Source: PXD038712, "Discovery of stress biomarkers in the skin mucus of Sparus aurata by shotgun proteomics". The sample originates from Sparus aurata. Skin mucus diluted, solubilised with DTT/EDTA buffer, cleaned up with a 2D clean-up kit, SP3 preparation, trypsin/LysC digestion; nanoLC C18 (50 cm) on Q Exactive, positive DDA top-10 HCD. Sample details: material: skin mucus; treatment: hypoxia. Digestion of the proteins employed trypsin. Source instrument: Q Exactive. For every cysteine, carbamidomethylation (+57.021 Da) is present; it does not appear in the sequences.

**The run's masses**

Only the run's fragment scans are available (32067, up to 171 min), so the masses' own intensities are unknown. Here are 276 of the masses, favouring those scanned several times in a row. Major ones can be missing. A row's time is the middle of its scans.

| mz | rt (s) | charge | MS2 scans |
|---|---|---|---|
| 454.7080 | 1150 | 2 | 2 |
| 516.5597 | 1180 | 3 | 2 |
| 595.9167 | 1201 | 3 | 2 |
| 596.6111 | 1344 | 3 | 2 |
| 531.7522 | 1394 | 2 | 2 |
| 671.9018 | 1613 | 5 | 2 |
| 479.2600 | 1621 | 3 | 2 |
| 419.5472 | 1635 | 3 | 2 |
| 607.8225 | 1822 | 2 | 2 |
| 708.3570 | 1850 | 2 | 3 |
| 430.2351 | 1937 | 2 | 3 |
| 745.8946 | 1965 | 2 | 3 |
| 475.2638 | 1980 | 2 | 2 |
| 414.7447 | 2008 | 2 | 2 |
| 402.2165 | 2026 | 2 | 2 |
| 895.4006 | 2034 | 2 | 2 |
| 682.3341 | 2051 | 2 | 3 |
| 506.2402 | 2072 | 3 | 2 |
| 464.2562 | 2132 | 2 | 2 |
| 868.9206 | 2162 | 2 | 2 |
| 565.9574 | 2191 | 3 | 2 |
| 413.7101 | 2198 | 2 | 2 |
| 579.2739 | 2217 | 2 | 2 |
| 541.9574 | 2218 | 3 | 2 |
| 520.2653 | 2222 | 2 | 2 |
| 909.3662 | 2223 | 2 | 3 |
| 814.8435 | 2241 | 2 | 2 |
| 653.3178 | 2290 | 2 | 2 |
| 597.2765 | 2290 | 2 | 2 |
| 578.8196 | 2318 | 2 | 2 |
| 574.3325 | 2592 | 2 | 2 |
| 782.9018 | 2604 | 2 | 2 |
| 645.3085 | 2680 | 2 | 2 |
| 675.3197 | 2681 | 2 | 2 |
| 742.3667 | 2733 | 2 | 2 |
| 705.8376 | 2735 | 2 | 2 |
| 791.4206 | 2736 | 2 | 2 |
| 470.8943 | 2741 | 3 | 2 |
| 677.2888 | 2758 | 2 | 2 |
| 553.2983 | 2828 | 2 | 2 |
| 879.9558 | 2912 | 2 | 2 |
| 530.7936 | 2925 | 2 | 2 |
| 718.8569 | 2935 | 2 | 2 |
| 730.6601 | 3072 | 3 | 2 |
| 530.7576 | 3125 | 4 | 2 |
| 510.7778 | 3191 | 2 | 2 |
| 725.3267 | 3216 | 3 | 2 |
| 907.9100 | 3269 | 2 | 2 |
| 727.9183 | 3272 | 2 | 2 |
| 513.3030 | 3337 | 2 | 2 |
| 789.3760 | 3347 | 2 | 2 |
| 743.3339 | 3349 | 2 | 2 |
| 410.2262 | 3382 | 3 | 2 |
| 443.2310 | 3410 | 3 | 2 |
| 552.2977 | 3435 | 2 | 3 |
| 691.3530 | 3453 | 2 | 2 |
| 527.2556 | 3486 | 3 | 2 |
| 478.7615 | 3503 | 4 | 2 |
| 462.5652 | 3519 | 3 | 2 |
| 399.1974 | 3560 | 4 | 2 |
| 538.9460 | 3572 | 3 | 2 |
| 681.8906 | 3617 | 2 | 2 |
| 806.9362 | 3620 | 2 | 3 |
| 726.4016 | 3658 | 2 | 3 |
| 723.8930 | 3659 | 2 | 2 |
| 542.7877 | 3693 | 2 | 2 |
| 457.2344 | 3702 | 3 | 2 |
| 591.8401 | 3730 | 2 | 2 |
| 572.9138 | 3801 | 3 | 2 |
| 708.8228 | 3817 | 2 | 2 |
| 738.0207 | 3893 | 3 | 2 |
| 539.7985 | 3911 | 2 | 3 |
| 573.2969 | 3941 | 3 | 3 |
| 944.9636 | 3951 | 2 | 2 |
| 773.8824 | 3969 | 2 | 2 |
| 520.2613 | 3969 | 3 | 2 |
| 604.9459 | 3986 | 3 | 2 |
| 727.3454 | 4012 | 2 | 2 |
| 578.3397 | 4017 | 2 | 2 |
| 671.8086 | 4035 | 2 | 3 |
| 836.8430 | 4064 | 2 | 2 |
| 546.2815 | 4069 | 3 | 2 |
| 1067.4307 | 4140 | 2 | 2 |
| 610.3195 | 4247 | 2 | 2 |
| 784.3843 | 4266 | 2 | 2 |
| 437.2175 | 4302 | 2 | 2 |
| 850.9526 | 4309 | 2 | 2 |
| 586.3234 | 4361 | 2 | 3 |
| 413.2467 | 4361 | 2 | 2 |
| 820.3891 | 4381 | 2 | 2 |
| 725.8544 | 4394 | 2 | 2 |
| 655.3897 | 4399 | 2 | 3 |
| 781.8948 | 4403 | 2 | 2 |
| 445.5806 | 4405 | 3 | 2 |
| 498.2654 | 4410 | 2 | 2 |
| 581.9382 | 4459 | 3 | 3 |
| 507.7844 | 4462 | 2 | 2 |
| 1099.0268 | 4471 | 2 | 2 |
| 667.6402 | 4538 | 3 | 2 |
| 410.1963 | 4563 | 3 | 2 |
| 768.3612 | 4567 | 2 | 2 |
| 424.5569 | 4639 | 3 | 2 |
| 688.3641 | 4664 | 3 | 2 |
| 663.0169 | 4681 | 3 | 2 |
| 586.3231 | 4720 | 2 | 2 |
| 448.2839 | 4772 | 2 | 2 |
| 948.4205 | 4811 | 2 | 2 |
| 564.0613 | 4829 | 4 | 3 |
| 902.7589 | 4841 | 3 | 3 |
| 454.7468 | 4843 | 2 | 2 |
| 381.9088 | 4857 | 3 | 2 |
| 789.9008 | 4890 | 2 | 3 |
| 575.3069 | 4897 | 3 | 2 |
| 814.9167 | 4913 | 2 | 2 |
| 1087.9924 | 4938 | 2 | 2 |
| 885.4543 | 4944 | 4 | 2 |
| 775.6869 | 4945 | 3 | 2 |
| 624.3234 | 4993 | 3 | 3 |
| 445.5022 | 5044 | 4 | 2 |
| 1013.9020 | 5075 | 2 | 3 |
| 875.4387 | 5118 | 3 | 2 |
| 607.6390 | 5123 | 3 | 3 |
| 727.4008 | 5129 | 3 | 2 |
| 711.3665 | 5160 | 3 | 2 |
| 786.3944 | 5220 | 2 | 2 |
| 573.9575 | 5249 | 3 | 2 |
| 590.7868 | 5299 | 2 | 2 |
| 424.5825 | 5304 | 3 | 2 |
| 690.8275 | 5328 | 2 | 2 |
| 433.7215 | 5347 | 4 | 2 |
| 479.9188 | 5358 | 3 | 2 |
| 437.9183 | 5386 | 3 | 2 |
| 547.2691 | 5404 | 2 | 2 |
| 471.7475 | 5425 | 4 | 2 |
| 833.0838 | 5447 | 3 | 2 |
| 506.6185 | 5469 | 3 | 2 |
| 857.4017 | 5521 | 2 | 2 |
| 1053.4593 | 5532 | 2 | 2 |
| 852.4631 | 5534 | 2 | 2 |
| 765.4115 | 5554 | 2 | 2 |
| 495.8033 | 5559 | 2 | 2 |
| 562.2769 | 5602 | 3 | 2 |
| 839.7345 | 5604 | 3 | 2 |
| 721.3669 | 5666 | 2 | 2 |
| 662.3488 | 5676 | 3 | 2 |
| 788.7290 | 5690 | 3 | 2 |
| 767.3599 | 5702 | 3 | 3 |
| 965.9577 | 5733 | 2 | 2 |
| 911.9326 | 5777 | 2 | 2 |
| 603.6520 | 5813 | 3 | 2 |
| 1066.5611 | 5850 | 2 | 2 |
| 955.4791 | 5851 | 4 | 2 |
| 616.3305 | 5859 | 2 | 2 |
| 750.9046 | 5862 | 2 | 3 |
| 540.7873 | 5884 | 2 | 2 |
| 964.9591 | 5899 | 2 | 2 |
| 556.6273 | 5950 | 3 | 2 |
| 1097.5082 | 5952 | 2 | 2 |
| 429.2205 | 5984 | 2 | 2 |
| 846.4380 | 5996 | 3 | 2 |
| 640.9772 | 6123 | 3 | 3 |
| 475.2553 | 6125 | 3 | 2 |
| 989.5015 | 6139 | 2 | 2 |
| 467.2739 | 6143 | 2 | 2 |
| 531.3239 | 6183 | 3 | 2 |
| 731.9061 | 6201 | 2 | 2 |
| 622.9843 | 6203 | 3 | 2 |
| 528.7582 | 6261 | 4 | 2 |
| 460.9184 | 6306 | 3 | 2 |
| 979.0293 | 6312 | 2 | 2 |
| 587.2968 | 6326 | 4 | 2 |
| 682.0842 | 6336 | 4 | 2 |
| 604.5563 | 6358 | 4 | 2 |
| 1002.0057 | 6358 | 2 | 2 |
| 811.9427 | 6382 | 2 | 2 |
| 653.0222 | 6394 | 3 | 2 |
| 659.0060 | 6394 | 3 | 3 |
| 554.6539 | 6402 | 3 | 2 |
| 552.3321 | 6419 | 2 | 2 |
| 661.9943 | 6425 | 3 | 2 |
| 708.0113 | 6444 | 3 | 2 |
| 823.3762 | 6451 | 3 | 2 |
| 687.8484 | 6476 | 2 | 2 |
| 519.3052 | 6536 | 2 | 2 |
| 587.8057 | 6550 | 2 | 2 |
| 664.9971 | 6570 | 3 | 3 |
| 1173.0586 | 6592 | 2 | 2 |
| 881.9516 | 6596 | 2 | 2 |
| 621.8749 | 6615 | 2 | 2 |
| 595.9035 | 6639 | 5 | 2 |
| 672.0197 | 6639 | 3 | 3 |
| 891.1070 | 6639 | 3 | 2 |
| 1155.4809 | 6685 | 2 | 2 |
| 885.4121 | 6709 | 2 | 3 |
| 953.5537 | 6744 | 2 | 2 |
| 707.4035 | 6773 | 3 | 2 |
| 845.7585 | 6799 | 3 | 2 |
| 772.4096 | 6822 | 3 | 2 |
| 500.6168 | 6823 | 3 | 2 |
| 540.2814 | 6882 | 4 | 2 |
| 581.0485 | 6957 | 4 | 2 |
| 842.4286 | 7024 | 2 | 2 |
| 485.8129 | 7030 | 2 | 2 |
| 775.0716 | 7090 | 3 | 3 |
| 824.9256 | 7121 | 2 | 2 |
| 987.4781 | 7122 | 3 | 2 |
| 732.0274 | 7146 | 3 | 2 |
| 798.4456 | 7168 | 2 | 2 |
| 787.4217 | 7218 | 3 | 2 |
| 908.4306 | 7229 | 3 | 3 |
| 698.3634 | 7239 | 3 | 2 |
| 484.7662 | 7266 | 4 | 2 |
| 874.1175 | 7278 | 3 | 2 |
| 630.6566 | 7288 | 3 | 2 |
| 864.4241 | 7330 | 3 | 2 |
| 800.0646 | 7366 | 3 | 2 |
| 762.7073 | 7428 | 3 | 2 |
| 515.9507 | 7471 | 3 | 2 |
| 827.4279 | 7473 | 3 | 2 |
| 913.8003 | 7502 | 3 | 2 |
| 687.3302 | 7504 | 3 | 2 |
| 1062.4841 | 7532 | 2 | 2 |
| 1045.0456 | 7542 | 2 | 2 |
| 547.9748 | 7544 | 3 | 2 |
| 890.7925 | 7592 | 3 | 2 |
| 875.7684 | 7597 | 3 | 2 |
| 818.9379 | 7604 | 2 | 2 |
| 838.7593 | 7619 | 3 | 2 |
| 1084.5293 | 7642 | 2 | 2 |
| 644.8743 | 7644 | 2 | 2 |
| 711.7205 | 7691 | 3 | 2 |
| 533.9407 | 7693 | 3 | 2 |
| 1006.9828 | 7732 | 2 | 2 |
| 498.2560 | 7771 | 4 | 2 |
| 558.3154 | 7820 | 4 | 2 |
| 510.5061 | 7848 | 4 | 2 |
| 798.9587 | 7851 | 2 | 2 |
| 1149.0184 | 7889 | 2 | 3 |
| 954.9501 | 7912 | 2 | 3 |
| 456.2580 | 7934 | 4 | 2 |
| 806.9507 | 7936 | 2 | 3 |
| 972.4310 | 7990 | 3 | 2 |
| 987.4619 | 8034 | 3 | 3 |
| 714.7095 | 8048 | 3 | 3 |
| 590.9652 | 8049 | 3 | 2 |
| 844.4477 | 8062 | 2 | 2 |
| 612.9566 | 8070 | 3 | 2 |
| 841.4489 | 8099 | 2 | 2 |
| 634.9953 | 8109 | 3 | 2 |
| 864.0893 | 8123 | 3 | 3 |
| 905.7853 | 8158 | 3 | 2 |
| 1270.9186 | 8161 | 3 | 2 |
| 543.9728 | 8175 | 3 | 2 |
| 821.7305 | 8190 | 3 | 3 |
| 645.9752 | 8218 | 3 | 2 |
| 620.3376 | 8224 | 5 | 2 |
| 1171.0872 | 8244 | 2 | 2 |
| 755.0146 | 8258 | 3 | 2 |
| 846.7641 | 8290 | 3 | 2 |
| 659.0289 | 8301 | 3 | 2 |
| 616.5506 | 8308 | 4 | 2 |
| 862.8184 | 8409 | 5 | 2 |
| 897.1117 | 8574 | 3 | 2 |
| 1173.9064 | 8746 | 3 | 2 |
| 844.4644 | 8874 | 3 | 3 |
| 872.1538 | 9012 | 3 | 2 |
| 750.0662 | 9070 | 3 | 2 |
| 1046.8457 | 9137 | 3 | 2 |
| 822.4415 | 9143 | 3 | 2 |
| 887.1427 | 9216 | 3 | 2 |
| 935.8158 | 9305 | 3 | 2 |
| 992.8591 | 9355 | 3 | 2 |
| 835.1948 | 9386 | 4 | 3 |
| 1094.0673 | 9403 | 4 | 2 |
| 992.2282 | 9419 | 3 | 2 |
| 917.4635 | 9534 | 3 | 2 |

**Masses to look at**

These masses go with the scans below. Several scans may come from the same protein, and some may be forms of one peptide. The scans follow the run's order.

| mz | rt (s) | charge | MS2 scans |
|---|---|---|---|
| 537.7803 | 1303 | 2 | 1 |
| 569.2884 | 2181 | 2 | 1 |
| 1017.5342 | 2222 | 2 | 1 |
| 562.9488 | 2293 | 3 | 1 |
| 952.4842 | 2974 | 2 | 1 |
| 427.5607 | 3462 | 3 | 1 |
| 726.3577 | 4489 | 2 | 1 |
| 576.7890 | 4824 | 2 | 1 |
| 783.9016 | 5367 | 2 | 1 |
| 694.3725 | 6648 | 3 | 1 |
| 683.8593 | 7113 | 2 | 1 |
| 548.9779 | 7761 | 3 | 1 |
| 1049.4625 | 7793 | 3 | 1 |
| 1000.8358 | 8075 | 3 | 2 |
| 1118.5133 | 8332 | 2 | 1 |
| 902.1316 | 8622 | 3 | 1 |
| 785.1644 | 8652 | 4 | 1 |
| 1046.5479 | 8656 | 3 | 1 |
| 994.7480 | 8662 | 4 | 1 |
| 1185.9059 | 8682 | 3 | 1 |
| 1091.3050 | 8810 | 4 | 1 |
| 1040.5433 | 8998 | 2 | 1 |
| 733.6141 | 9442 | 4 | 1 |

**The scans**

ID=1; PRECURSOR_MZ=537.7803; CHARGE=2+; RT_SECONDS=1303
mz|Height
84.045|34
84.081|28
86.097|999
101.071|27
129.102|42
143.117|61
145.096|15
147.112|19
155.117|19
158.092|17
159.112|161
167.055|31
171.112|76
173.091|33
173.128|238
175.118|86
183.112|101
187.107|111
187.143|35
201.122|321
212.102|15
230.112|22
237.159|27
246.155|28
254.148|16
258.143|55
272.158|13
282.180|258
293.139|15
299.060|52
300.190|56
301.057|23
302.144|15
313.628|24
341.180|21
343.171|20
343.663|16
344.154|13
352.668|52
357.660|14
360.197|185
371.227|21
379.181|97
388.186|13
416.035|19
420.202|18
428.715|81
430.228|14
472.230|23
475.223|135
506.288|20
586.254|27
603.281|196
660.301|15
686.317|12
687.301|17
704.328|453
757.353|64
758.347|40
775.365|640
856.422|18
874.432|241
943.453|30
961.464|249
Interpretation: ISVATQDNAR, probability 0.99
Annotation: [(175.118, "y1"), (246.155, "y2"), (360.197, "y3"), (475.223, "y4"), (603.281, "y5"), (302.144, "y5++"), (704.328, "y6"), (352.668, "y6++"), (775.365, "y7"), (388.186, "y7++"), (874.432, "y8"), (961.464, "y9"), (201.122, "b2"), (300.190, "b3"), (371.227, "b4"), (158.092, "y1-NH3"), (343.171, "y3-NH3"), (586.254, "y5-NH3"), (293.139, "y5-H2O++"), (686.317, "y6-H2O"), (687.301, "y6-NH3"), (343.663, "y6-H2O++"), (344.154, "y6-NH3++"), (757.353, "y7-H2O"), (379.181, "y7-H2O++"), (856.422, "y8-H2O"), (428.715, "y8-H2O++"), (943.453, "y9-H2O"), (472.230, "y9-H2O++"), (183.112, "b2-H2O"), (282.180, "b3-H2O"), (173.128, "a2"), (143.117, "VA-CO internal"), (145.096, "AT-CO internal"), (159.112, "SV-CO internal"), (171.112, "VA internal"), (173.091, "AT internal"), (187.107, "SV internal"), (212.102, "TQ-H2O internal"), (230.112, "TQ internal"), (254.148, "VAT-H2O internal"), (258.143, "SVA internal"), (272.158, "VAT internal"), (84.045, "Q-NH3 immonium"), (86.097, "L/I immonium"), (101.071, "Q immonium")]

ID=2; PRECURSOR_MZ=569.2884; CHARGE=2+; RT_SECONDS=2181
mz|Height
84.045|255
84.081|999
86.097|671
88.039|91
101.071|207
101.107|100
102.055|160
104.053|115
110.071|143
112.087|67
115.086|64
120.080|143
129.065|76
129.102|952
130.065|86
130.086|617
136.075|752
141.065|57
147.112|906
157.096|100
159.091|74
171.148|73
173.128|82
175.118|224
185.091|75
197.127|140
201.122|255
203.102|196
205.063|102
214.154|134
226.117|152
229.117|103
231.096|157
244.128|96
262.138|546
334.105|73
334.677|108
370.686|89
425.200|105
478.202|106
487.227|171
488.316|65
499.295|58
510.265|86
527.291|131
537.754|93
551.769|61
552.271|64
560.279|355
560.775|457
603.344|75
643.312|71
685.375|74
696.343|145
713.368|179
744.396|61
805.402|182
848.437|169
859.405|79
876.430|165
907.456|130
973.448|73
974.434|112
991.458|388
Interpretation: QIREWYDK, probability 0.99
Annotation: [(147.112, "y1"), (262.138, "y2"), (425.200, "y3"), (527.291, "b4"), (713.368, "b5"), (876.430, "b6"), (991.458, "b7"), (129.102, "y1-H2O"), (130.086, "y1-NH3"), (244.128, "y2-H2O"), (510.265, "b4-NH3"), (696.343, "b5-NH3"), (859.405, "b6-NH3"), (973.448, "b7-H2O"), (974.434, "b7-NH3"), (487.227, "b7-H2O++"), (101.071, "a1"), (214.154, "a2"), (499.295, "a4"), (685.375, "a5"), (848.437, "a6"), (560.279, "precursor-H2O++"), (560.775, "precursor-NH3++"), (84.045, "E-H2O immonium"), (84.081, "K-NH3 immonium"), (86.097, "L/I immonium"), (88.039, "D immonium"), (101.107, "K immonium"), (102.055, "E immonium"), (112.087, "R-NH3 immonium"), (136.075, "Y immonium"), (159.091, "W immonium")]

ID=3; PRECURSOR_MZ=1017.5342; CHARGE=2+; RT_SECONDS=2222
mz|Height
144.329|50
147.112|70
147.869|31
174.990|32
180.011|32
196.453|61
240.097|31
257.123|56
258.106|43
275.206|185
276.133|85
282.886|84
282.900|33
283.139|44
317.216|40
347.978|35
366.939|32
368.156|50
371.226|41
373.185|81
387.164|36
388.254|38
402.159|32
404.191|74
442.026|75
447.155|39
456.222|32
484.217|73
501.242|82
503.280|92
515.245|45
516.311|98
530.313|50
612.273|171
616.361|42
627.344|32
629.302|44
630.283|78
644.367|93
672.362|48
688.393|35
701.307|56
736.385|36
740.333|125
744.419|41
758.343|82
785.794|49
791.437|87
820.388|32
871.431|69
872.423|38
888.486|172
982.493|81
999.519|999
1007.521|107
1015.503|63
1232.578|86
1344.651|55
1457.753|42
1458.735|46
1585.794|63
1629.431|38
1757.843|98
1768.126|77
Interpretation: VVSRTEEVDSEIIQGDKK selected as M+2, probability 0.90
Annotation: [(147.112, "y1"), (275.206, "y2"), (688.393, "y6"), (672.362, "b6"), (1015.503, "b9"), (1344.651, "b12"), (1585.794, "b14"), (1757.843, "b16"), (644.367, "a6"), (1007.521, "precursor-H2O++")]

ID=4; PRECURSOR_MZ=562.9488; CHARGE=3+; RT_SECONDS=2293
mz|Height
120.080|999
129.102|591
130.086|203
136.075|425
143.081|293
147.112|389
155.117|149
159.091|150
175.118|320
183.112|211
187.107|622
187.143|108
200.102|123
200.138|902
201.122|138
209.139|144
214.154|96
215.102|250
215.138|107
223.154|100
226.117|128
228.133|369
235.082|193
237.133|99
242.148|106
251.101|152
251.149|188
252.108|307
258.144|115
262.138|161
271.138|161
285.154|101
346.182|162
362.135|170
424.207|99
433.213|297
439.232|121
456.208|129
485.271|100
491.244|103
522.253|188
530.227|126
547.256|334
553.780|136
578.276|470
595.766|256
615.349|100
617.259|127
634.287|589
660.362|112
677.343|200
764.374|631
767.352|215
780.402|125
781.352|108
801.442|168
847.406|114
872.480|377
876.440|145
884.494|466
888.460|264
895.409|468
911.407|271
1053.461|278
Interpretation: AAQILHGGGTFSNSGNR, probability 0.99
Annotation: [(175.118, "y1"), (346.182, "y3"), (433.213, "y4"), (547.256, "y5"), (634.287, "y6"), (781.352, "y7"), (1053.461, "y11"), (595.766, "y12++"), (143.081, "b2"), (271.138, "b3"), (530.227, "y5-NH3"), (617.259, "y6-NH3"), (888.460, "b10-H2O"), (252.108, "HGG internal"), (120.080, "F immonium")]

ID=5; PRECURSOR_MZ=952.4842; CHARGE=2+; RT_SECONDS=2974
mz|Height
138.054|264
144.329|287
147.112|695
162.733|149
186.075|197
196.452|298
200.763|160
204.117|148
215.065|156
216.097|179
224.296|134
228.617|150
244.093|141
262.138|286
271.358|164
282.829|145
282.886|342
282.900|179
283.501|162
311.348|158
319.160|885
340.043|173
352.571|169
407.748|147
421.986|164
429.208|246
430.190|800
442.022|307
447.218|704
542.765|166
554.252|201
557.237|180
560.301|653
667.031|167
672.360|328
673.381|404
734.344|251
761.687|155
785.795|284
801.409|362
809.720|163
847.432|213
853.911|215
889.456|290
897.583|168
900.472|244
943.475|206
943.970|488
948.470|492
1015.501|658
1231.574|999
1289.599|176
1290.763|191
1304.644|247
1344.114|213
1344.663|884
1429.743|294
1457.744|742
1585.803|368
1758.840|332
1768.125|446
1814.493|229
Interpretation: VVSRTEEVDSEIIQGDK, probability 0.99
Annotation: [(147.112, "y1"), (262.138, "y2"), (319.160, "y3"), (447.218, "y4"), (560.301, "y5"), (673.381, "y6"), (889.456, "y8"), (672.360, "b6"), (801.409, "b7"), (900.472, "b8"), (1015.501, "b9"), (1231.574, "b11"), (1344.663, "b12"), (1457.744, "b13"), (1585.803, "b14"), (429.208, "y4-H2O"), (430.190, "y4-NH3"), (542.765, "b10-H2O++"), (1429.743, "a13"), (943.475, "precursor-H2O++"), (943.970, "precursor-NH3++")]

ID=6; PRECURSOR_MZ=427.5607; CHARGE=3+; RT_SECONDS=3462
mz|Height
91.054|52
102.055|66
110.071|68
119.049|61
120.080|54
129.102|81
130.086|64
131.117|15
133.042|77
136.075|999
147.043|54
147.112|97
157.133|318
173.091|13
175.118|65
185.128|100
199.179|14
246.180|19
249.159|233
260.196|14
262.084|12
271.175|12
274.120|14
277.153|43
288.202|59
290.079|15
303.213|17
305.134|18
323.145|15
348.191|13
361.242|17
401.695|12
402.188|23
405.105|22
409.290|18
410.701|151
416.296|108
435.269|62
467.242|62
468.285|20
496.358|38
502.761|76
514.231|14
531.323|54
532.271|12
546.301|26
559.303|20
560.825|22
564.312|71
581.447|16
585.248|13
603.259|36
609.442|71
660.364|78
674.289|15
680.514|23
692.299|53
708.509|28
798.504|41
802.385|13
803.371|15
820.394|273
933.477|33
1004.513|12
Interpretation: YLAICEDLRK, probability 0.99
Annotation: [(147.112, "y1"), (303.213, "y2"), (416.296, "y3"), (531.323, "y4"), (660.364, "y5"), (820.394, "y6"), (410.701, "y6++"), (933.477, "y7"), (467.242, "y7++"), (1004.513, "y8"), (502.761, "y8++"), (559.303, "y9++"), (277.153, "b2"), (348.191, "b3"), (129.102, "y1-H2O"), (130.086, "y1-NH3"), (802.385, "y6-H2O"), (803.371, "y6-NH3"), (401.695, "y6-H2O++"), (402.188, "y6-NH3++"), (249.159, "a2"), (157.133, "LA-CO internal"), (185.128, "LA internal"), (262.084, "CE-CO internal"), (274.120, "IC internal"), (290.079, "CE internal"), (405.105, "CED internal"), (102.055, "E immonium"), (133.042, "C(cam) immonium"), (136.075, "Y immonium")]

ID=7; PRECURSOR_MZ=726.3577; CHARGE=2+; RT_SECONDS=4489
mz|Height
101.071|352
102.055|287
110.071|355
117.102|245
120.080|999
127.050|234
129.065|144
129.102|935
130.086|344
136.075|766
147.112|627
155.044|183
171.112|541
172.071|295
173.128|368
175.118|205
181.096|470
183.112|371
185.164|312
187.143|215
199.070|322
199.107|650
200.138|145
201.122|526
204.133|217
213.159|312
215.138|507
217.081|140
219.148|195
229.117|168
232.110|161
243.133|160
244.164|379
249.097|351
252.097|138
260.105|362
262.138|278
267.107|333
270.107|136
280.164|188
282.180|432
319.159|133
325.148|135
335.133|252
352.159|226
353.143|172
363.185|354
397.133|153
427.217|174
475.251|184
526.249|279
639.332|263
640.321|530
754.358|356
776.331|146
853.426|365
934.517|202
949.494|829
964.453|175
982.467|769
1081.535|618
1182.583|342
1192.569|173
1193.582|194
Interpretation: GNPTVEVDLYTDK selected as M+1, probability 0.90
Annotation: [(147.112, "y1"), (262.138, "y2"), (363.185, "y3"), (526.249, "y4"), (639.332, "y5"), (754.358, "y6"), (853.426, "y7"), (427.217, "y7++"), (982.467, "y8"), (1081.535, "y9"), (1182.583, "y10"), (640.321, "y11++"), (172.071, "b2"), (129.102, "y1-H2O"), (130.086, "y1-NH3"), (964.453, "y8-H2O"), (155.044, "b2-NH3"), (252.097, "b3-NH3"), (352.159, "b4-H2O"), (353.143, "b4-NH3"), (102.055, "E immonium"), (136.075, "Y immonium")]

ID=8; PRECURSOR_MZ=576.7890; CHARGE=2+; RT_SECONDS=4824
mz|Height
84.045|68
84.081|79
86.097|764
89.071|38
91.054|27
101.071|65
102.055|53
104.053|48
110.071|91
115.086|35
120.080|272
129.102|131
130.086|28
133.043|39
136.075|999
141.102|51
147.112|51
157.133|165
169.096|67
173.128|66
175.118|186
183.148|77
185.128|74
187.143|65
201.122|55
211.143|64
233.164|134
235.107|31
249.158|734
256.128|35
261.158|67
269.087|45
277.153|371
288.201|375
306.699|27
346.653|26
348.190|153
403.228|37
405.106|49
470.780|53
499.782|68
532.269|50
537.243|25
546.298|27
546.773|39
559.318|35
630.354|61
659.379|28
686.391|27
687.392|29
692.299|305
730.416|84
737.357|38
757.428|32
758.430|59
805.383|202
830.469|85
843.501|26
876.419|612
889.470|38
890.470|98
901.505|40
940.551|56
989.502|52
Relative to scan 6, this peptide measures about 128.10 Da lighter. Recurring here: that scan's b2 and b3. Moved by the same mass: that scan's y2 to 175.118 (y1 here), y3 to 288.201 (y2 here), y4 to 403.228 (y3 here), y5 to 532.269 (y4 here), y6 to 692.299 (y5 here).
Interpretation: YLAICEDLR, probability 0.99
Annotation: [(175.118, "y1"), (288.201, "y2"), (403.228, "y3"), (532.269, "y4"), (692.299, "y5"), (346.653, "y5++"), (805.383, "y6"), (876.419, "y7"), (989.502, "y8"), (277.153, "b2"), (348.190, "b3"), (249.158, "a2"), (157.133, "LA-CO internal"), (185.128, "LA internal"), (405.106, "CED internal"), (84.045, "E-H2O immonium"), (86.097, "L/I immonium"), (102.055, "E immonium"), (133.043, "C(cam) immonium"), (136.075, "Y immonium")]

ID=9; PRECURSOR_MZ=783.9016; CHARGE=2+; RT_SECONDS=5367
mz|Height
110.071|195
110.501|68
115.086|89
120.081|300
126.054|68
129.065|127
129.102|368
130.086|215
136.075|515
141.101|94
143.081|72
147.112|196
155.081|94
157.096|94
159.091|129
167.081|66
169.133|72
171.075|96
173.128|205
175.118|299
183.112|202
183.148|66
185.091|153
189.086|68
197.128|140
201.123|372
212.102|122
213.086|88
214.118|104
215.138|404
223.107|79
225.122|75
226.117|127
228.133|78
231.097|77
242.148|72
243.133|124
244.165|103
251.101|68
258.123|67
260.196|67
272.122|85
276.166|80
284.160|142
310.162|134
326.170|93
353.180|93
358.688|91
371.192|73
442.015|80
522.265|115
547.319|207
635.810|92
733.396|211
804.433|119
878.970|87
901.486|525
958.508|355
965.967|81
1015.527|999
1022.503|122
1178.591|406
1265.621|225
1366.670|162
Interpretation: VTTSYGGPAWTASLR, probability 0.99
Annotation: [(175.118, "y1"), (547.319, "y5"), (733.396, "y6"), (804.433, "y7"), (901.486, "y8"), (958.508, "y9"), (1015.527, "y10"), (1178.591, "y11"), (1265.621, "y12"), (1366.670, "y13"), (201.123, "b2"), (183.112, "b2-H2O"), (284.160, "b3-H2O"), (371.192, "b4-H2O"), (173.128, "a2"), (155.081, "GP internal"), (171.075, "TS-H2O internal"), (189.086, "TS internal"), (212.102, "GGP internal"), (223.107, "SY-CO internal"), (226.117, "GPA internal"), (251.101, "SY internal"), (258.123, "AW internal"), (136.075, "Y immonium"), (159.091, "W immonium")]

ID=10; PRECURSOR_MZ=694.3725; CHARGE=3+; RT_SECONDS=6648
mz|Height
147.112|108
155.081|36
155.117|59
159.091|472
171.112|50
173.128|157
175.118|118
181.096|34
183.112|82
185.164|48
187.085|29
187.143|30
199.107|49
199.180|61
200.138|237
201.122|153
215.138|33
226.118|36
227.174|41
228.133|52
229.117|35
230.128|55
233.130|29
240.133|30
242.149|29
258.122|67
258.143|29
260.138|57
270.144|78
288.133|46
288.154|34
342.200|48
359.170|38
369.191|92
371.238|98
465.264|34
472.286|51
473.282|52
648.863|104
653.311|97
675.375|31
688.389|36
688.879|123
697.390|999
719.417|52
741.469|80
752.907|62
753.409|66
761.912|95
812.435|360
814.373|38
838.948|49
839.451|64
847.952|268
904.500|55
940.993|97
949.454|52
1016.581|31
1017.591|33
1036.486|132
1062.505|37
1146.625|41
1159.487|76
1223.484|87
Interpretation: VTWATEPPTLEDLRPVTR, probability 0.99
Annotation: [(175.118, "y1"), (472.286, "y4"), (741.469, "y6"), (371.238, "y6++"), (648.863, "y11++"), (697.390, "y12++"), (761.912, "y13++"), (812.435, "y14++"), (847.952, "y15++"), (940.993, "y16++"), (201.122, "b2"), (228.133, "y4-NH3++"), (688.389, "y12-H2O++"), (688.879, "y12-NH3++"), (752.907, "y13-H2O++"), (838.948, "y15-H2O++"), (183.112, "b2-H2O"), (369.191, "b3-H2O"), (173.128, "a2"), (171.112, "PT-CO internal"), (181.096, "PT-H2O internal"), (187.143, "TL-CO internal"), (199.107, "PT internal"), (215.138, "TL internal"), (229.117, "DL internal"), (230.128, "WA-CO internal"), (258.122, "WA internal"), (260.138, "TW-CO internal"), (288.133, "TW internal"), (359.170, "TWA internal"), (653.311, "PPTLED internal"), (159.091, "W immonium"), (753.409, "y13-H2O++ M+1"), (839.451, "y15-H2O++ M+1")]
Likely interfering peptide: IKAEYEGDGVPTVFVAVAGR, charge 3, m/z 693.37; its peaks: y5 473.282, y7 719.417, y10 1016.581, b10 1062.505

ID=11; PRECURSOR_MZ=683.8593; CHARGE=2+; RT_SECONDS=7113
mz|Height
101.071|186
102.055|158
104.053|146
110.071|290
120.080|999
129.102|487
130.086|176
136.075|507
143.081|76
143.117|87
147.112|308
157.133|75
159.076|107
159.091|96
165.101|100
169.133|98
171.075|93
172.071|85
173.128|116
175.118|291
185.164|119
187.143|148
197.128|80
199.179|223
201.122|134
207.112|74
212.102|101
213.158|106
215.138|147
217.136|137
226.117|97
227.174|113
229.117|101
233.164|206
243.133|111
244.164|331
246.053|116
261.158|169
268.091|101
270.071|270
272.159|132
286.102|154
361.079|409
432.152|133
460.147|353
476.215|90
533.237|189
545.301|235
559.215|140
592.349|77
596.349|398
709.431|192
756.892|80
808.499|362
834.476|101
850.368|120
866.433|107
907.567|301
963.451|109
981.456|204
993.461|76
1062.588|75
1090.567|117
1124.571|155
Interpretation: FILAFDDPSVSR, probability 0.65 / SALLDSFTNLER selected as M+1, probability 0.05
Annotation (best match): [(175.118, "y1"), (545.301, "y5"), (993.461, "y9"), (261.158, "b2"), (592.349, "b5"), (233.164, "a2"), (120.080, "F immonium")]

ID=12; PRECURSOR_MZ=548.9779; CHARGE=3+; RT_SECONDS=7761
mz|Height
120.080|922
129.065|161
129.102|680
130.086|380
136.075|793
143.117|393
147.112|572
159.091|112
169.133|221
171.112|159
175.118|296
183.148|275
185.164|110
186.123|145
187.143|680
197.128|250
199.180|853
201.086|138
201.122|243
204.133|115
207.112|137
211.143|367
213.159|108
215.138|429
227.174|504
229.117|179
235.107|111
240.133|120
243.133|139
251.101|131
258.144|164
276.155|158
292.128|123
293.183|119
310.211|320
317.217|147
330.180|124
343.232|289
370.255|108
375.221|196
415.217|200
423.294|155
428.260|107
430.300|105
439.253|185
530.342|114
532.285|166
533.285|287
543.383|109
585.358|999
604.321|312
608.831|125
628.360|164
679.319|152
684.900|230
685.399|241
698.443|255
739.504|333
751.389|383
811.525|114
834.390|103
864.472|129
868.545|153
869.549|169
Interpretation: TLAEYQQLIPLVEK, probability 0.99
Annotation: [(147.112, "y1"), (276.155, "y2"), (375.221, "y3"), (585.358, "y5"), (293.183, "y5++"), (698.443, "y6"), (811.525, "y7"), (215.138, "b2"), (415.217, "b4"), (834.390, "b7"), (129.102, "y1-H2O"), (130.086, "y1-NH3"), (258.144, "y2-H2O"), (197.128, "b2-H2O"), (187.143, "a2"), (310.211, "PLV internal"), (423.294, "IPLV internal"), (439.253, "PLVE internal"), (136.075, "Y immonium")]
Likely interfering peptide: LLEPVLLLGK, charge 2, m/z 547.86; its peaks: y2 204.133, b2 227.174, y3 317.217, y4 430.300, y5 543.383, y7 739.504, y8 868.545

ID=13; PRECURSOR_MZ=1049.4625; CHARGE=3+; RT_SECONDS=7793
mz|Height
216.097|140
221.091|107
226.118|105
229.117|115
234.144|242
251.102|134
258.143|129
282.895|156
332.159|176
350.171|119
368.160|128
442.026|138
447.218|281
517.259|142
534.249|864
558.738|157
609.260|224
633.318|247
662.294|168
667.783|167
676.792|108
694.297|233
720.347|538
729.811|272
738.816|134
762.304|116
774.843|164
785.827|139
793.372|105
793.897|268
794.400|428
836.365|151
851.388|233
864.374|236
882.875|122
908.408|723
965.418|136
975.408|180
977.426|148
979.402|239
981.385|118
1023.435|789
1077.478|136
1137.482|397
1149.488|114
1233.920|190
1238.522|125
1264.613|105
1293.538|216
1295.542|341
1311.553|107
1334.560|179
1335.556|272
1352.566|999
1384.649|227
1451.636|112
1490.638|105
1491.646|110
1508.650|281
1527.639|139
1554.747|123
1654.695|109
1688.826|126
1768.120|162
Interpretation: VSYASDGLDGM(+15.99)AGSFYGVGGTNNGMSVSGNEK selected as M+2, probability 0.70 / VSYASDGLDGMAGSFYGVGGTNNGM(+15.99)SVSGNEK selected as M+2, probability 0.15
Annotation (best match): [(447.218, "y4"), (534.249, "y5"), (633.318, "y6"), (720.347, "y7"), (851.388, "y8"), (350.171, "b3"), (793.372, "b8"), (965.418, "b10"), (258.143, "y2-H2O"), (1334.560, "y14-NH3"), (667.783, "y14-NH3++"), (1490.638, "y16-NH3"), (332.159, "b3-H2O"), (216.097, "AGS internal"), (368.160, "FYG internal"), (1335.556, "y14-NH3 M+1"), (1491.646, "y16-NH3 M+1")]

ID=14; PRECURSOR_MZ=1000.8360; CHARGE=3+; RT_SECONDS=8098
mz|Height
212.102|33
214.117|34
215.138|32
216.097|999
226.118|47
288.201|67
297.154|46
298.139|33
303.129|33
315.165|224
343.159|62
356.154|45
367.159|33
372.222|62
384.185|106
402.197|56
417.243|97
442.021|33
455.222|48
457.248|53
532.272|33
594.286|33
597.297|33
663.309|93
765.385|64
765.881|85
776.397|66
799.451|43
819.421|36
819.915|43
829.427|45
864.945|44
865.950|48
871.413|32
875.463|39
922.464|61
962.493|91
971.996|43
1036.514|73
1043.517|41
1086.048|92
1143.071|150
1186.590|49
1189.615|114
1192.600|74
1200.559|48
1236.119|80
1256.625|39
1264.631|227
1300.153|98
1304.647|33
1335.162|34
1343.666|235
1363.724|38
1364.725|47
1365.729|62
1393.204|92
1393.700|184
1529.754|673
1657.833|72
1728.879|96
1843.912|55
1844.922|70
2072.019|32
Interpretation: SQVSAGSVNVEVDAKPQDNLSVIMDEIR, probability 0.99
Annotation: [(288.201, "y2"), (417.243, "y3"), (532.272, "y4"), (663.309, "y5"), (776.397, "y6"), (875.463, "y7"), (962.493, "y8"), (1189.615, "y10"), (1304.647, "y11"), (1529.754, "y13"), (765.385, "y13++"), (1657.833, "y14"), (829.427, "y14++"), (1728.879, "y15"), (864.945, "y15++"), (1843.912, "y16"), (922.464, "y16++"), (971.996, "y17++"), (2072.019, "y18"), (1036.514, "y18++"), (1086.048, "y19++"), (1143.071, "y20++"), (1192.600, "y21++"), (1236.119, "y22++"), (1264.631, "y23++"), (1300.153, "y24++"), (1343.666, "y25++"), (1393.204, "y26++"), (216.097, "b2"), (315.165, "b3"), (402.197, "b4"), (1335.162, "y25-NH3++"), (297.154, "b3-H2O"), (298.139, "b3-NH3"), (384.185, "b4-H2O"), (455.222, "b5-H2O"), (214.117, "VN internal"), (226.118, "PQ internal"), (303.129, "SAGS internal"), (343.159, "NVE internal"), (765.881, "y13++ M+1"), (1393.700, "y26++ M+1"), (1844.922, "y16 M+1")]

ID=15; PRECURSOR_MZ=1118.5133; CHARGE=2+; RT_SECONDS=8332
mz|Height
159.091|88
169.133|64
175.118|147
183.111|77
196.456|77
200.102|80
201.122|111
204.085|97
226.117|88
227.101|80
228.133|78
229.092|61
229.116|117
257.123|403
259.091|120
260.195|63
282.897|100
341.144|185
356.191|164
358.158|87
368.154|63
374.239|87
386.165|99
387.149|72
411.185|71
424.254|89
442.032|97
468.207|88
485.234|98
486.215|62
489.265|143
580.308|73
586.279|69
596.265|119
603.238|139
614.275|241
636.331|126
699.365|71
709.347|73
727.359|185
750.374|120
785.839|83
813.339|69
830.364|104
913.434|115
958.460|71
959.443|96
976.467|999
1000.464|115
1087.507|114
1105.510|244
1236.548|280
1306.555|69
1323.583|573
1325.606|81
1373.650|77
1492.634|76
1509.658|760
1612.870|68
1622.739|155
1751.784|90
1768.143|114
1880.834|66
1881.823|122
Interpretation: GAQVEEIWSMEPENFDNLK, probability 0.99
Annotation: [(260.195, "y2"), (374.239, "y3"), (489.265, "y4"), (636.331, "y5"), (750.374, "y6"), (976.467, "y8"), (1105.510, "y9"), (1236.548, "y10"), (1323.583, "y11"), (1509.658, "y12"), (1622.739, "y13"), (1751.784, "y14"), (1880.834, "y15"), (257.123, "b3"), (356.191, "b4"), (485.234, "b5"), (614.275, "b6"), (727.359, "b7"), (913.434, "b8"), (1000.464, "b9"), (958.460, "y8-H2O"), (959.443, "y8-NH3"), (1087.507, "y9-H2O"), (1306.555, "y11-NH3"), (1492.634, "y12-NH3"), (468.207, "b5-NH3"), (596.265, "b6-H2O"), (709.347, "b7-H2O"), (586.279, "a6"), (699.365, "a7"), (200.102, "AQ internal"), (201.122, "VE-CO internal"), (227.101, "EP internal"), (228.133, "QV internal"), (229.116, "VE internal"), (259.091, "EE internal"), (341.144, "PEN internal"), (358.158, "VEE internal"), (486.215, "QVEE internal"), (603.238, "PENFD internal"), (159.091, "W immonium"), (1881.823, "y15 M+1")]

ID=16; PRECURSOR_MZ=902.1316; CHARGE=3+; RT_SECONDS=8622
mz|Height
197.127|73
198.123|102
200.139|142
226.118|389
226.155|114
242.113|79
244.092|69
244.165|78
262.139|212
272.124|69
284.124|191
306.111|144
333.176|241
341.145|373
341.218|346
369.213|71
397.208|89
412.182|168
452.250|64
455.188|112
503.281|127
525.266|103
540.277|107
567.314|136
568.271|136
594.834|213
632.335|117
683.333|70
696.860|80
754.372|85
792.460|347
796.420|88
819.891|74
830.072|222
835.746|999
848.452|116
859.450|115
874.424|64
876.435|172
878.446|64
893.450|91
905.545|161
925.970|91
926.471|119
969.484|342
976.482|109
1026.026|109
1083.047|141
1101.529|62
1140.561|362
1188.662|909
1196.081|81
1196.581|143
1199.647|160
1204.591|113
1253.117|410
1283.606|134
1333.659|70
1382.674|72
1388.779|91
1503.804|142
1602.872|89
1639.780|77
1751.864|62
Interpretation: AKPQDNLSVIMDEIRAQYEGIADK, probability 0.99
Annotation: [(262.139, "y2"), (333.176, "y3"), (503.281, "y5"), (696.860, "y12++"), (754.372, "y13++"), (819.891, "y14++"), (1751.864, "y15"), (876.435, "y15++"), (925.970, "y16++"), (969.484, "y17++"), (1026.026, "y18++"), (1083.047, "y19++"), (1140.561, "y20++"), (1204.591, "y21++"), (1253.117, "y22++"), (835.746, "y22+++"), (878.446, "y23+++"), (200.139, "b2"), (540.277, "b5"), (1196.081, "y21-NH3++"), (341.145, "PQD internal"), (455.188, "PQDN internal"), (568.271, "PQDNL internal"), (926.471, "y16++ M+1"), (1196.581, "y21-NH3++ M+1")]

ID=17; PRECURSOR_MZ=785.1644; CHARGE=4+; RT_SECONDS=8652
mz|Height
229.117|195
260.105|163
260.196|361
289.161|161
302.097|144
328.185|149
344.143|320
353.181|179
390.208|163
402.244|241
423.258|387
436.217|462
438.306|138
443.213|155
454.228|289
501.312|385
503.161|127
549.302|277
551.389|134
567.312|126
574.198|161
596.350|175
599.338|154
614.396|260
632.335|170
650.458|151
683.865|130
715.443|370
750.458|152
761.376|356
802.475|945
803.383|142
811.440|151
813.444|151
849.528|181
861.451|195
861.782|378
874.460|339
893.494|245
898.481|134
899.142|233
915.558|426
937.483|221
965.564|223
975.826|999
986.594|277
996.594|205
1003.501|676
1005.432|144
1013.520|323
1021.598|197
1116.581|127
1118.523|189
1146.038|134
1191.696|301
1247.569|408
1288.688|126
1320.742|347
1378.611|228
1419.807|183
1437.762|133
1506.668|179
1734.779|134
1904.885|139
Interpretation: VLDDLTTTRSDLEMQVEGLKEELVYLK, probability 0.90
Annotation: [(260.196, "y2"), (423.258, "y3"), (893.494, "y7"), (1021.598, "y8"), (1191.696, "y10"), (596.350, "y10++"), (1320.742, "y11"), (1419.807, "y12"), (861.451, "y22+++"), (899.142, "y23+++"), (937.483, "y24+++"), (975.826, "y25+++"), (1013.520, "y26+++"), (328.185, "b3"), (443.213, "b4"), (344.143, "LDD internal"), (861.782, "y22+++ M+1")]

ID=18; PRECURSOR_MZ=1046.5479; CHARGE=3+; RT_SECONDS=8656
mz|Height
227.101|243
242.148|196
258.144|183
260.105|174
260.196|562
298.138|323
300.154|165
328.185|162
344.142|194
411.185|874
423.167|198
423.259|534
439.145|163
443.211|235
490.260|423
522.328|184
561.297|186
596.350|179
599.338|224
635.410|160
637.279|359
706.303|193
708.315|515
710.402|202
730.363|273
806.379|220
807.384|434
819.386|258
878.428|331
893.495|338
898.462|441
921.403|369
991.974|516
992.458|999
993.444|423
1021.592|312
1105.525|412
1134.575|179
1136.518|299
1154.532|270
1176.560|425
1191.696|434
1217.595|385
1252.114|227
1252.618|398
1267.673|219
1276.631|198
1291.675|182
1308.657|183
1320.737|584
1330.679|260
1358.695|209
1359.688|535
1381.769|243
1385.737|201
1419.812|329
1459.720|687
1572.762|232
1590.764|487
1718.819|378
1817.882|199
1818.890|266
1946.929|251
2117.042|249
The same neutral mass as scan 17, at another charge and at about the same time. Shared peaks include that scan's y2, y3, y7, y8, y10, y10++, y11 and y12.
Interpretation: VLDDLTTTRSDLEMQVEGLKEELVYLK, probability 0.99
Annotation: [(260.196, "y2"), (423.259, "y3"), (522.328, "y4"), (635.410, "y5"), (893.495, "y7"), (1021.592, "y8"), (1191.696, "y10"), (596.350, "y10++"), (1320.737, "y11"), (1419.812, "y12"), (710.402, "y12++"), (1291.675, "y22++"), (328.185, "b3"), (443.211, "b4"), (1217.595, "b11"), (1330.679, "b12"), (1459.720, "b13"), (730.363, "b13++"), (1590.764, "b14"), (1718.819, "b15"), (1817.882, "b16"), (1946.929, "b17"), (2117.042, "b19"), (1252.114, "b22++"), (1308.657, "b23++"), (1572.762, "b14-H2O"), (300.154, "EGL internal"), (344.142, "LDD internal"), (1252.618, "b22++ M+1"), (1818.890, "b16 M+1")]
Likely interfering peptide: YTAPAVCFMIPPTDPEAVAIADNMASQQK, charge 3, m/z 1046.17; its peaks: y4 490.260, y5 561.297, y7 806.379, y8 921.403, y10 1105.525, b10 1154.532, y11 1176.560

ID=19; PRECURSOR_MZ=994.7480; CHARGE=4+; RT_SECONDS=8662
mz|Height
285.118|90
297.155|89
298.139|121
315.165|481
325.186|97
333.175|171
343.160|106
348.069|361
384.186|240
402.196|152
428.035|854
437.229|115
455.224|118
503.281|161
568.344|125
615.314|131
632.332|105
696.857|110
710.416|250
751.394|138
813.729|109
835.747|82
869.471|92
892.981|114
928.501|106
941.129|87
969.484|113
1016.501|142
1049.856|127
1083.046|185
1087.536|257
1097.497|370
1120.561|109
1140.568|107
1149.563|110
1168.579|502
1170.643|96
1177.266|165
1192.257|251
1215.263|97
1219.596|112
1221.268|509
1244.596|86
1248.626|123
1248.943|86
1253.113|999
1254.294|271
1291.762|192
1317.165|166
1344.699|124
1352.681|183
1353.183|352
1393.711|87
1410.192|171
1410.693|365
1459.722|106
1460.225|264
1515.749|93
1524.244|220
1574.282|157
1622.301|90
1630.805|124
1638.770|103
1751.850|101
Against scan 14, this peptide measures about 975.48 Da heavier. Shared peaks include scan 14's b3 and b4. Moved by the same mass, divided by the ion's charge: scan 14's y5 to 1638.770 (y14 here), y6 to 1751.850 (y15 here), y13++ to 1253.113 (y22++ here), y14++ to 1317.165 (y23++ here), y15++ to 1352.681 (y24++ here).
Interpretation: SQVSAGSVNVEVDAKPQDNLSVIMDEIRAQYEGIADK, probability 0.99
Annotation: [(333.175, "y3"), (503.281, "y5"), (696.857, "y12++"), (1638.770, "y14"), (1751.850, "y15"), (969.484, "y17++"), (1083.046, "y19++"), (1140.568, "y20++"), (1253.113, "y22++"), (835.747, "y22+++"), (1317.165, "y23++"), (1352.681, "y24++"), (1410.192, "y25++"), (1459.722, "y26++"), (1524.244, "y27++"), (1016.501, "y27+++"), (1630.805, "y29++"), (1087.536, "y29+++"), (1120.561, "y30+++"), (1149.563, "y31+++"), (1168.579, "y32+++"), (1192.257, "y33+++"), (1221.268, "y34+++"), (1254.294, "y35+++"), (315.165, "b3"), (402.196, "b4"), (1215.263, "b34+++"), (1244.596, "y22-NH3++"), (1622.301, "y29-NH3++"), (297.155, "b3-H2O"), (298.139, "b3-NH3"), (384.186, "b4-H2O"), (455.224, "b5-H2O"), (343.160, "NVE internal"), (1353.183, "y24++ M+1"), (1410.693, "y25++ M+1"), (1460.225, "y26++ M+1")]

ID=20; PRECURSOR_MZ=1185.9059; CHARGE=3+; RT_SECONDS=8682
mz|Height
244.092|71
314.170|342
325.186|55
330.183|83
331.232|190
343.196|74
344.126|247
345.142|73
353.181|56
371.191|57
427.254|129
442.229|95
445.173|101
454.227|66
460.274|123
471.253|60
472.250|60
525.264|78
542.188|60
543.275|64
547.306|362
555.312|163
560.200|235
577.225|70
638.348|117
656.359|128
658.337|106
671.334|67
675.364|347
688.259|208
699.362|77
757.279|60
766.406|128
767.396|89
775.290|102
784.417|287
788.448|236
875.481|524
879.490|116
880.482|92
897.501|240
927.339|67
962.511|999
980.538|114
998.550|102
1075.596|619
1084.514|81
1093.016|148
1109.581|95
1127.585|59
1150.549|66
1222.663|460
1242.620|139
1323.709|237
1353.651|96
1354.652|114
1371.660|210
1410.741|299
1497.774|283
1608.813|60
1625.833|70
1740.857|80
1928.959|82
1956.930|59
Interpretation: IAELQTQLTEDEPMDTDQSSTFLSSIQSEIAK, probability 0.99
Annotation: [(331.232, "y3"), (460.274, "y4"), (547.306, "y5"), (675.364, "y6"), (788.448, "y7"), (875.481, "y8"), (962.511, "y9"), (1075.596, "y10"), (1222.663, "y11"), (1323.709, "y12"), (1410.741, "y13"), (1497.774, "y14"), (1625.833, "y15"), (1740.857, "y16"), (1956.930, "y18"), (1093.016, "y20++"), (314.170, "b3"), (427.254, "b4"), (555.312, "b5"), (656.359, "b6"), (784.417, "b7"), (897.501, "b8"), (998.550, "b9"), (1127.585, "b10"), (1242.620, "b11"), (1371.660, "b12"), (658.337, "y6-NH3"), (1608.813, "y15-NH3"), (638.348, "b6-H2O"), (766.406, "b7-H2O"), (767.396, "b7-NH3"), (879.490, "b8-H2O"), (880.482, "b8-NH3"), (980.538, "b9-H2O"), (1109.581, "b10-H2O"), (1353.651, "b12-H2O"), (244.092, "DQ internal"), (325.186, "LQT-H2O internal"), (343.196, "LQT internal"), (344.126, "PMD internal"), (345.142, "TDQ internal"), (353.181, "ELQ-H2O internal"), (371.191, "ELQ internal"), (442.229, "AELQ internal"), (445.173, "PMDT internal"), (471.253, "LQTQ internal"), (560.200, "PMDTD internal"), (688.259, "PMDTDQ internal"), (1354.652, "b12-H2O M+1")]

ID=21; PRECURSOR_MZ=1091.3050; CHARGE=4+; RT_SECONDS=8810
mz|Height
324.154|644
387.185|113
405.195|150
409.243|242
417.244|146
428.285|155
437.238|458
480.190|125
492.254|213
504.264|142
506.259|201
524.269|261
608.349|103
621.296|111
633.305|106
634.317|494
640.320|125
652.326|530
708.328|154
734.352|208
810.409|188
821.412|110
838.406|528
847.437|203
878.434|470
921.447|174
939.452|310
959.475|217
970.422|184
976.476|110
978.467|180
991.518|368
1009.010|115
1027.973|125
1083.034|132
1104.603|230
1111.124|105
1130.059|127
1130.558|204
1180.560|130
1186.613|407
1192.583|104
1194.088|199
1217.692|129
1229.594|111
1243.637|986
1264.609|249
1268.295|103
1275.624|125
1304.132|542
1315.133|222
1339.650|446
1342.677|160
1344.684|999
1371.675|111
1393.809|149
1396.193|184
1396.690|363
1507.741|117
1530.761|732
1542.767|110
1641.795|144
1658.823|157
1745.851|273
Interpretation: no peptide assigned

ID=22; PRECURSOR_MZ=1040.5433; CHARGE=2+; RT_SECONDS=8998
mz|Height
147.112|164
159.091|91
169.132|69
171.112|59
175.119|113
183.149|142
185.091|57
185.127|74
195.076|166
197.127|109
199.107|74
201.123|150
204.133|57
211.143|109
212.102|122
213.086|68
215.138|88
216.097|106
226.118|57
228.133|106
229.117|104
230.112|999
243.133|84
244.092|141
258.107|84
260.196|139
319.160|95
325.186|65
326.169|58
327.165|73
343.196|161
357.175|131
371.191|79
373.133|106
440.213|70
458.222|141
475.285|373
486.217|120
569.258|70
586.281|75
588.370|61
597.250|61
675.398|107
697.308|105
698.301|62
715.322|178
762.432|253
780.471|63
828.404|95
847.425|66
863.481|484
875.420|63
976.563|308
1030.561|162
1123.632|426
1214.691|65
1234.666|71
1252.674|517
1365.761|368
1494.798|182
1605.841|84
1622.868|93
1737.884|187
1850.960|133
Interpretation: TQLDQEIEFLTSSISQLK, probability 0.99
Annotation: [(147.112, "y1"), (260.196, "y2"), (475.285, "y4"), (588.370, "y5"), (675.398, "y6"), (762.432, "y7"), (863.481, "y8"), (976.563, "y9"), (1123.632, "y10"), (1252.674, "y11"), (1365.761, "y12"), (1494.798, "y13"), (1622.868, "y14"), (1737.884, "y15"), (1850.960, "y16"), (230.112, "b2"), (343.196, "b3"), (458.222, "b4"), (586.281, "b5"), (715.322, "b6"), (828.404, "b7"), (1234.666, "y11-H2O"), (1605.841, "y14-NH3"), (212.102, "b2-H2O"), (213.086, "b2-NH3"), (325.186, "b3-H2O"), (326.169, "b3-NH3"), (440.213, "b4-H2O"), (569.258, "b5-NH3"), (697.308, "b6-H2O"), (698.301, "b6-NH3"), (197.127, "LT-H2O internal"), (201.123, "SI internal"), (215.138, "LT internal"), (216.097, "SQ internal"), (229.117, "LD internal"), (243.133, "EI internal"), (244.092, "DQ internal"), (258.107, "QE internal"), (357.175, "QLD internal"), (371.191, "QEI internal"), (373.133, "DQE internal"), (486.217, "LDQE internal")]

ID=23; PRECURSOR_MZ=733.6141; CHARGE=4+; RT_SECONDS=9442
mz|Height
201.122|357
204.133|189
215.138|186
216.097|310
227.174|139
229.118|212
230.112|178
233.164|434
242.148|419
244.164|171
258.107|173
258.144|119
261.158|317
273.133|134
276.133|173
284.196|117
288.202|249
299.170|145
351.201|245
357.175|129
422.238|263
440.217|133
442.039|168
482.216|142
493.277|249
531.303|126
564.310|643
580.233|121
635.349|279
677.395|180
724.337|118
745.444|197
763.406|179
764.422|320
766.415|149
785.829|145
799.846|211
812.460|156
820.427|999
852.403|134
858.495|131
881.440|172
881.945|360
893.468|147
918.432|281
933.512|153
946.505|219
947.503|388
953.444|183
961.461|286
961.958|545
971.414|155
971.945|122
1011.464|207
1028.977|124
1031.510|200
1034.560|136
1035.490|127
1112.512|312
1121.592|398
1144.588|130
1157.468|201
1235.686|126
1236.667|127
Interpretation: ACHILECSEGLAQEVISTIGQAFELR, probability 0.99
Annotation: [(288.202, "y2"), (564.310, "y4"), (635.349, "y5"), (763.406, "y6"), (820.427, "y7"), (933.512, "y8"), (1034.560, "y9"), (1121.592, "y10"), (482.216, "b4"), (724.337, "b6"), (1157.468, "b10"), (799.846, "b14++"), (242.148, "GLA internal"), (299.170, "IGQ internal"), (357.175, "QEV internal"), (493.277, "HILE internal")]

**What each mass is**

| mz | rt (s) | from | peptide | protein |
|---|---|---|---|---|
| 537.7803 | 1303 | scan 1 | ISVATQDNAR | Keratin 97 (A0A671TRP5) (or a close relative) |
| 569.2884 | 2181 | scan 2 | QIREWYDK | Keratin 97 (A0A671TRP5) (or a close relative) |
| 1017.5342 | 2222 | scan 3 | VVSRTEEVDSEIIQGDKK selected as M+2 | Keratin 97 (A0A671TRP5) (or a close relative) |
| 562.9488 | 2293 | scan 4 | AAQILHGGGTFSNSGNR | cratb |
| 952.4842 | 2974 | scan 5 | VVSRTEEVDSEIIQGDK | Keratin 97 (A0A671TRP5) (or a close relative) |
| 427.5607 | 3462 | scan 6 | YLAICEDLRK | Keratin 97 (A0A671TRP5) (or a close relative) |
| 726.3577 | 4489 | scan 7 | GNPTVEVDLYTDK selected as M+1 | eno1b |
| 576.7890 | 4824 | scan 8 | YLAICEDLR | Keratin 97 (A0A671TRP5) (or a close relative) |
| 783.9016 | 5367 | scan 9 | VTTSYGGPAWTASLR | Ig-like domain-containing protein (A0A671WTK8) |
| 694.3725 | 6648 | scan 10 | VTWATEPPTLEDLRPVTR | Ig-like domain-containing protein (A0A671WTK8) |
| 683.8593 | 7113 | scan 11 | FILAFDDPSVSR (uncertain) | cratb, if the peptide is right |
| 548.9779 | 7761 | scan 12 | TLAEYQQLIPLVEK | UCHL5 |
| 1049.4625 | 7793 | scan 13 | VSYASDGLDGM(+15.99)AGSFYGVGGTNNGMSVSGNEK selected as M+2 (site uncertain) | Keratin 97 (A0A671TRP5) (or a close relative) |
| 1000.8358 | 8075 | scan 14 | SQVSAGSVNVEVDAKPQDNLSVIMDEIR | Keratin 97 (A0A671TRP5) (or a close relative) |
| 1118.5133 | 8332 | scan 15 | GAQVEEIWSMEPENFDNLK | UCHL5 |
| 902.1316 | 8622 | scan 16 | AKPQDNLSVIMDEIRAQYEGIADK | Keratin 97 (A0A671TRP5) (or a close relative) |
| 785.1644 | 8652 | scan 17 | VLDDLTTTRSDLEMQVEGLKEELVYLK | Keratin 97 (A0A671TRP5) (or a close relative) |
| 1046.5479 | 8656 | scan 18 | VLDDLTTTRSDLEMQVEGLKEELVYLK | Keratin 97 (A0A671TRP5) (or a close relative) |
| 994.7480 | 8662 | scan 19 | SQVSAGSVNVEVDAKPQDNLSVIMDEIRAQYEGIADK | Keratin 97 (A0A671TRP5) (or a close relative) |
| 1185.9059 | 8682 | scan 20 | IAELQTQLTEDEPMDTDQSSTFLSSIQSEIAK | UCHL5 |
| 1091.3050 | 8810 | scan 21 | unlabelled | - |
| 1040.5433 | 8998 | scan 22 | TQLDQEIEFLTSSISQLK | PFDN5 |
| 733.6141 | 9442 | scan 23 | ACHILECSEGLAQEVISTIGQAFELR | SHC1 |

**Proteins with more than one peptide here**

- Scans 1, 2, 3, 5, 6, 8, 13, 14, 16, 17, 18 and 19: 11 peptides of Keratin 97 (LOC115578798, A0A671TRP5). These scans cover residues 38-69, 99-106, 117-126, 128-137, 176-202, 214-250 and 413-430 of its 430 residues.
- Scans 9 and 10: 2 peptides of Ig-like domain-containing protein (A0A671WTK8). These scans cover residues 57-74 and 104-118 of its 269 residues.
- Scans 12, 15 and 20: 3 peptides of Ubiquitin carboxyl-terminal hydrolase (UCHL5, A0A671VQX5). These scans cover residues 29-47, 235-266 and 302-315 of its 339 residues.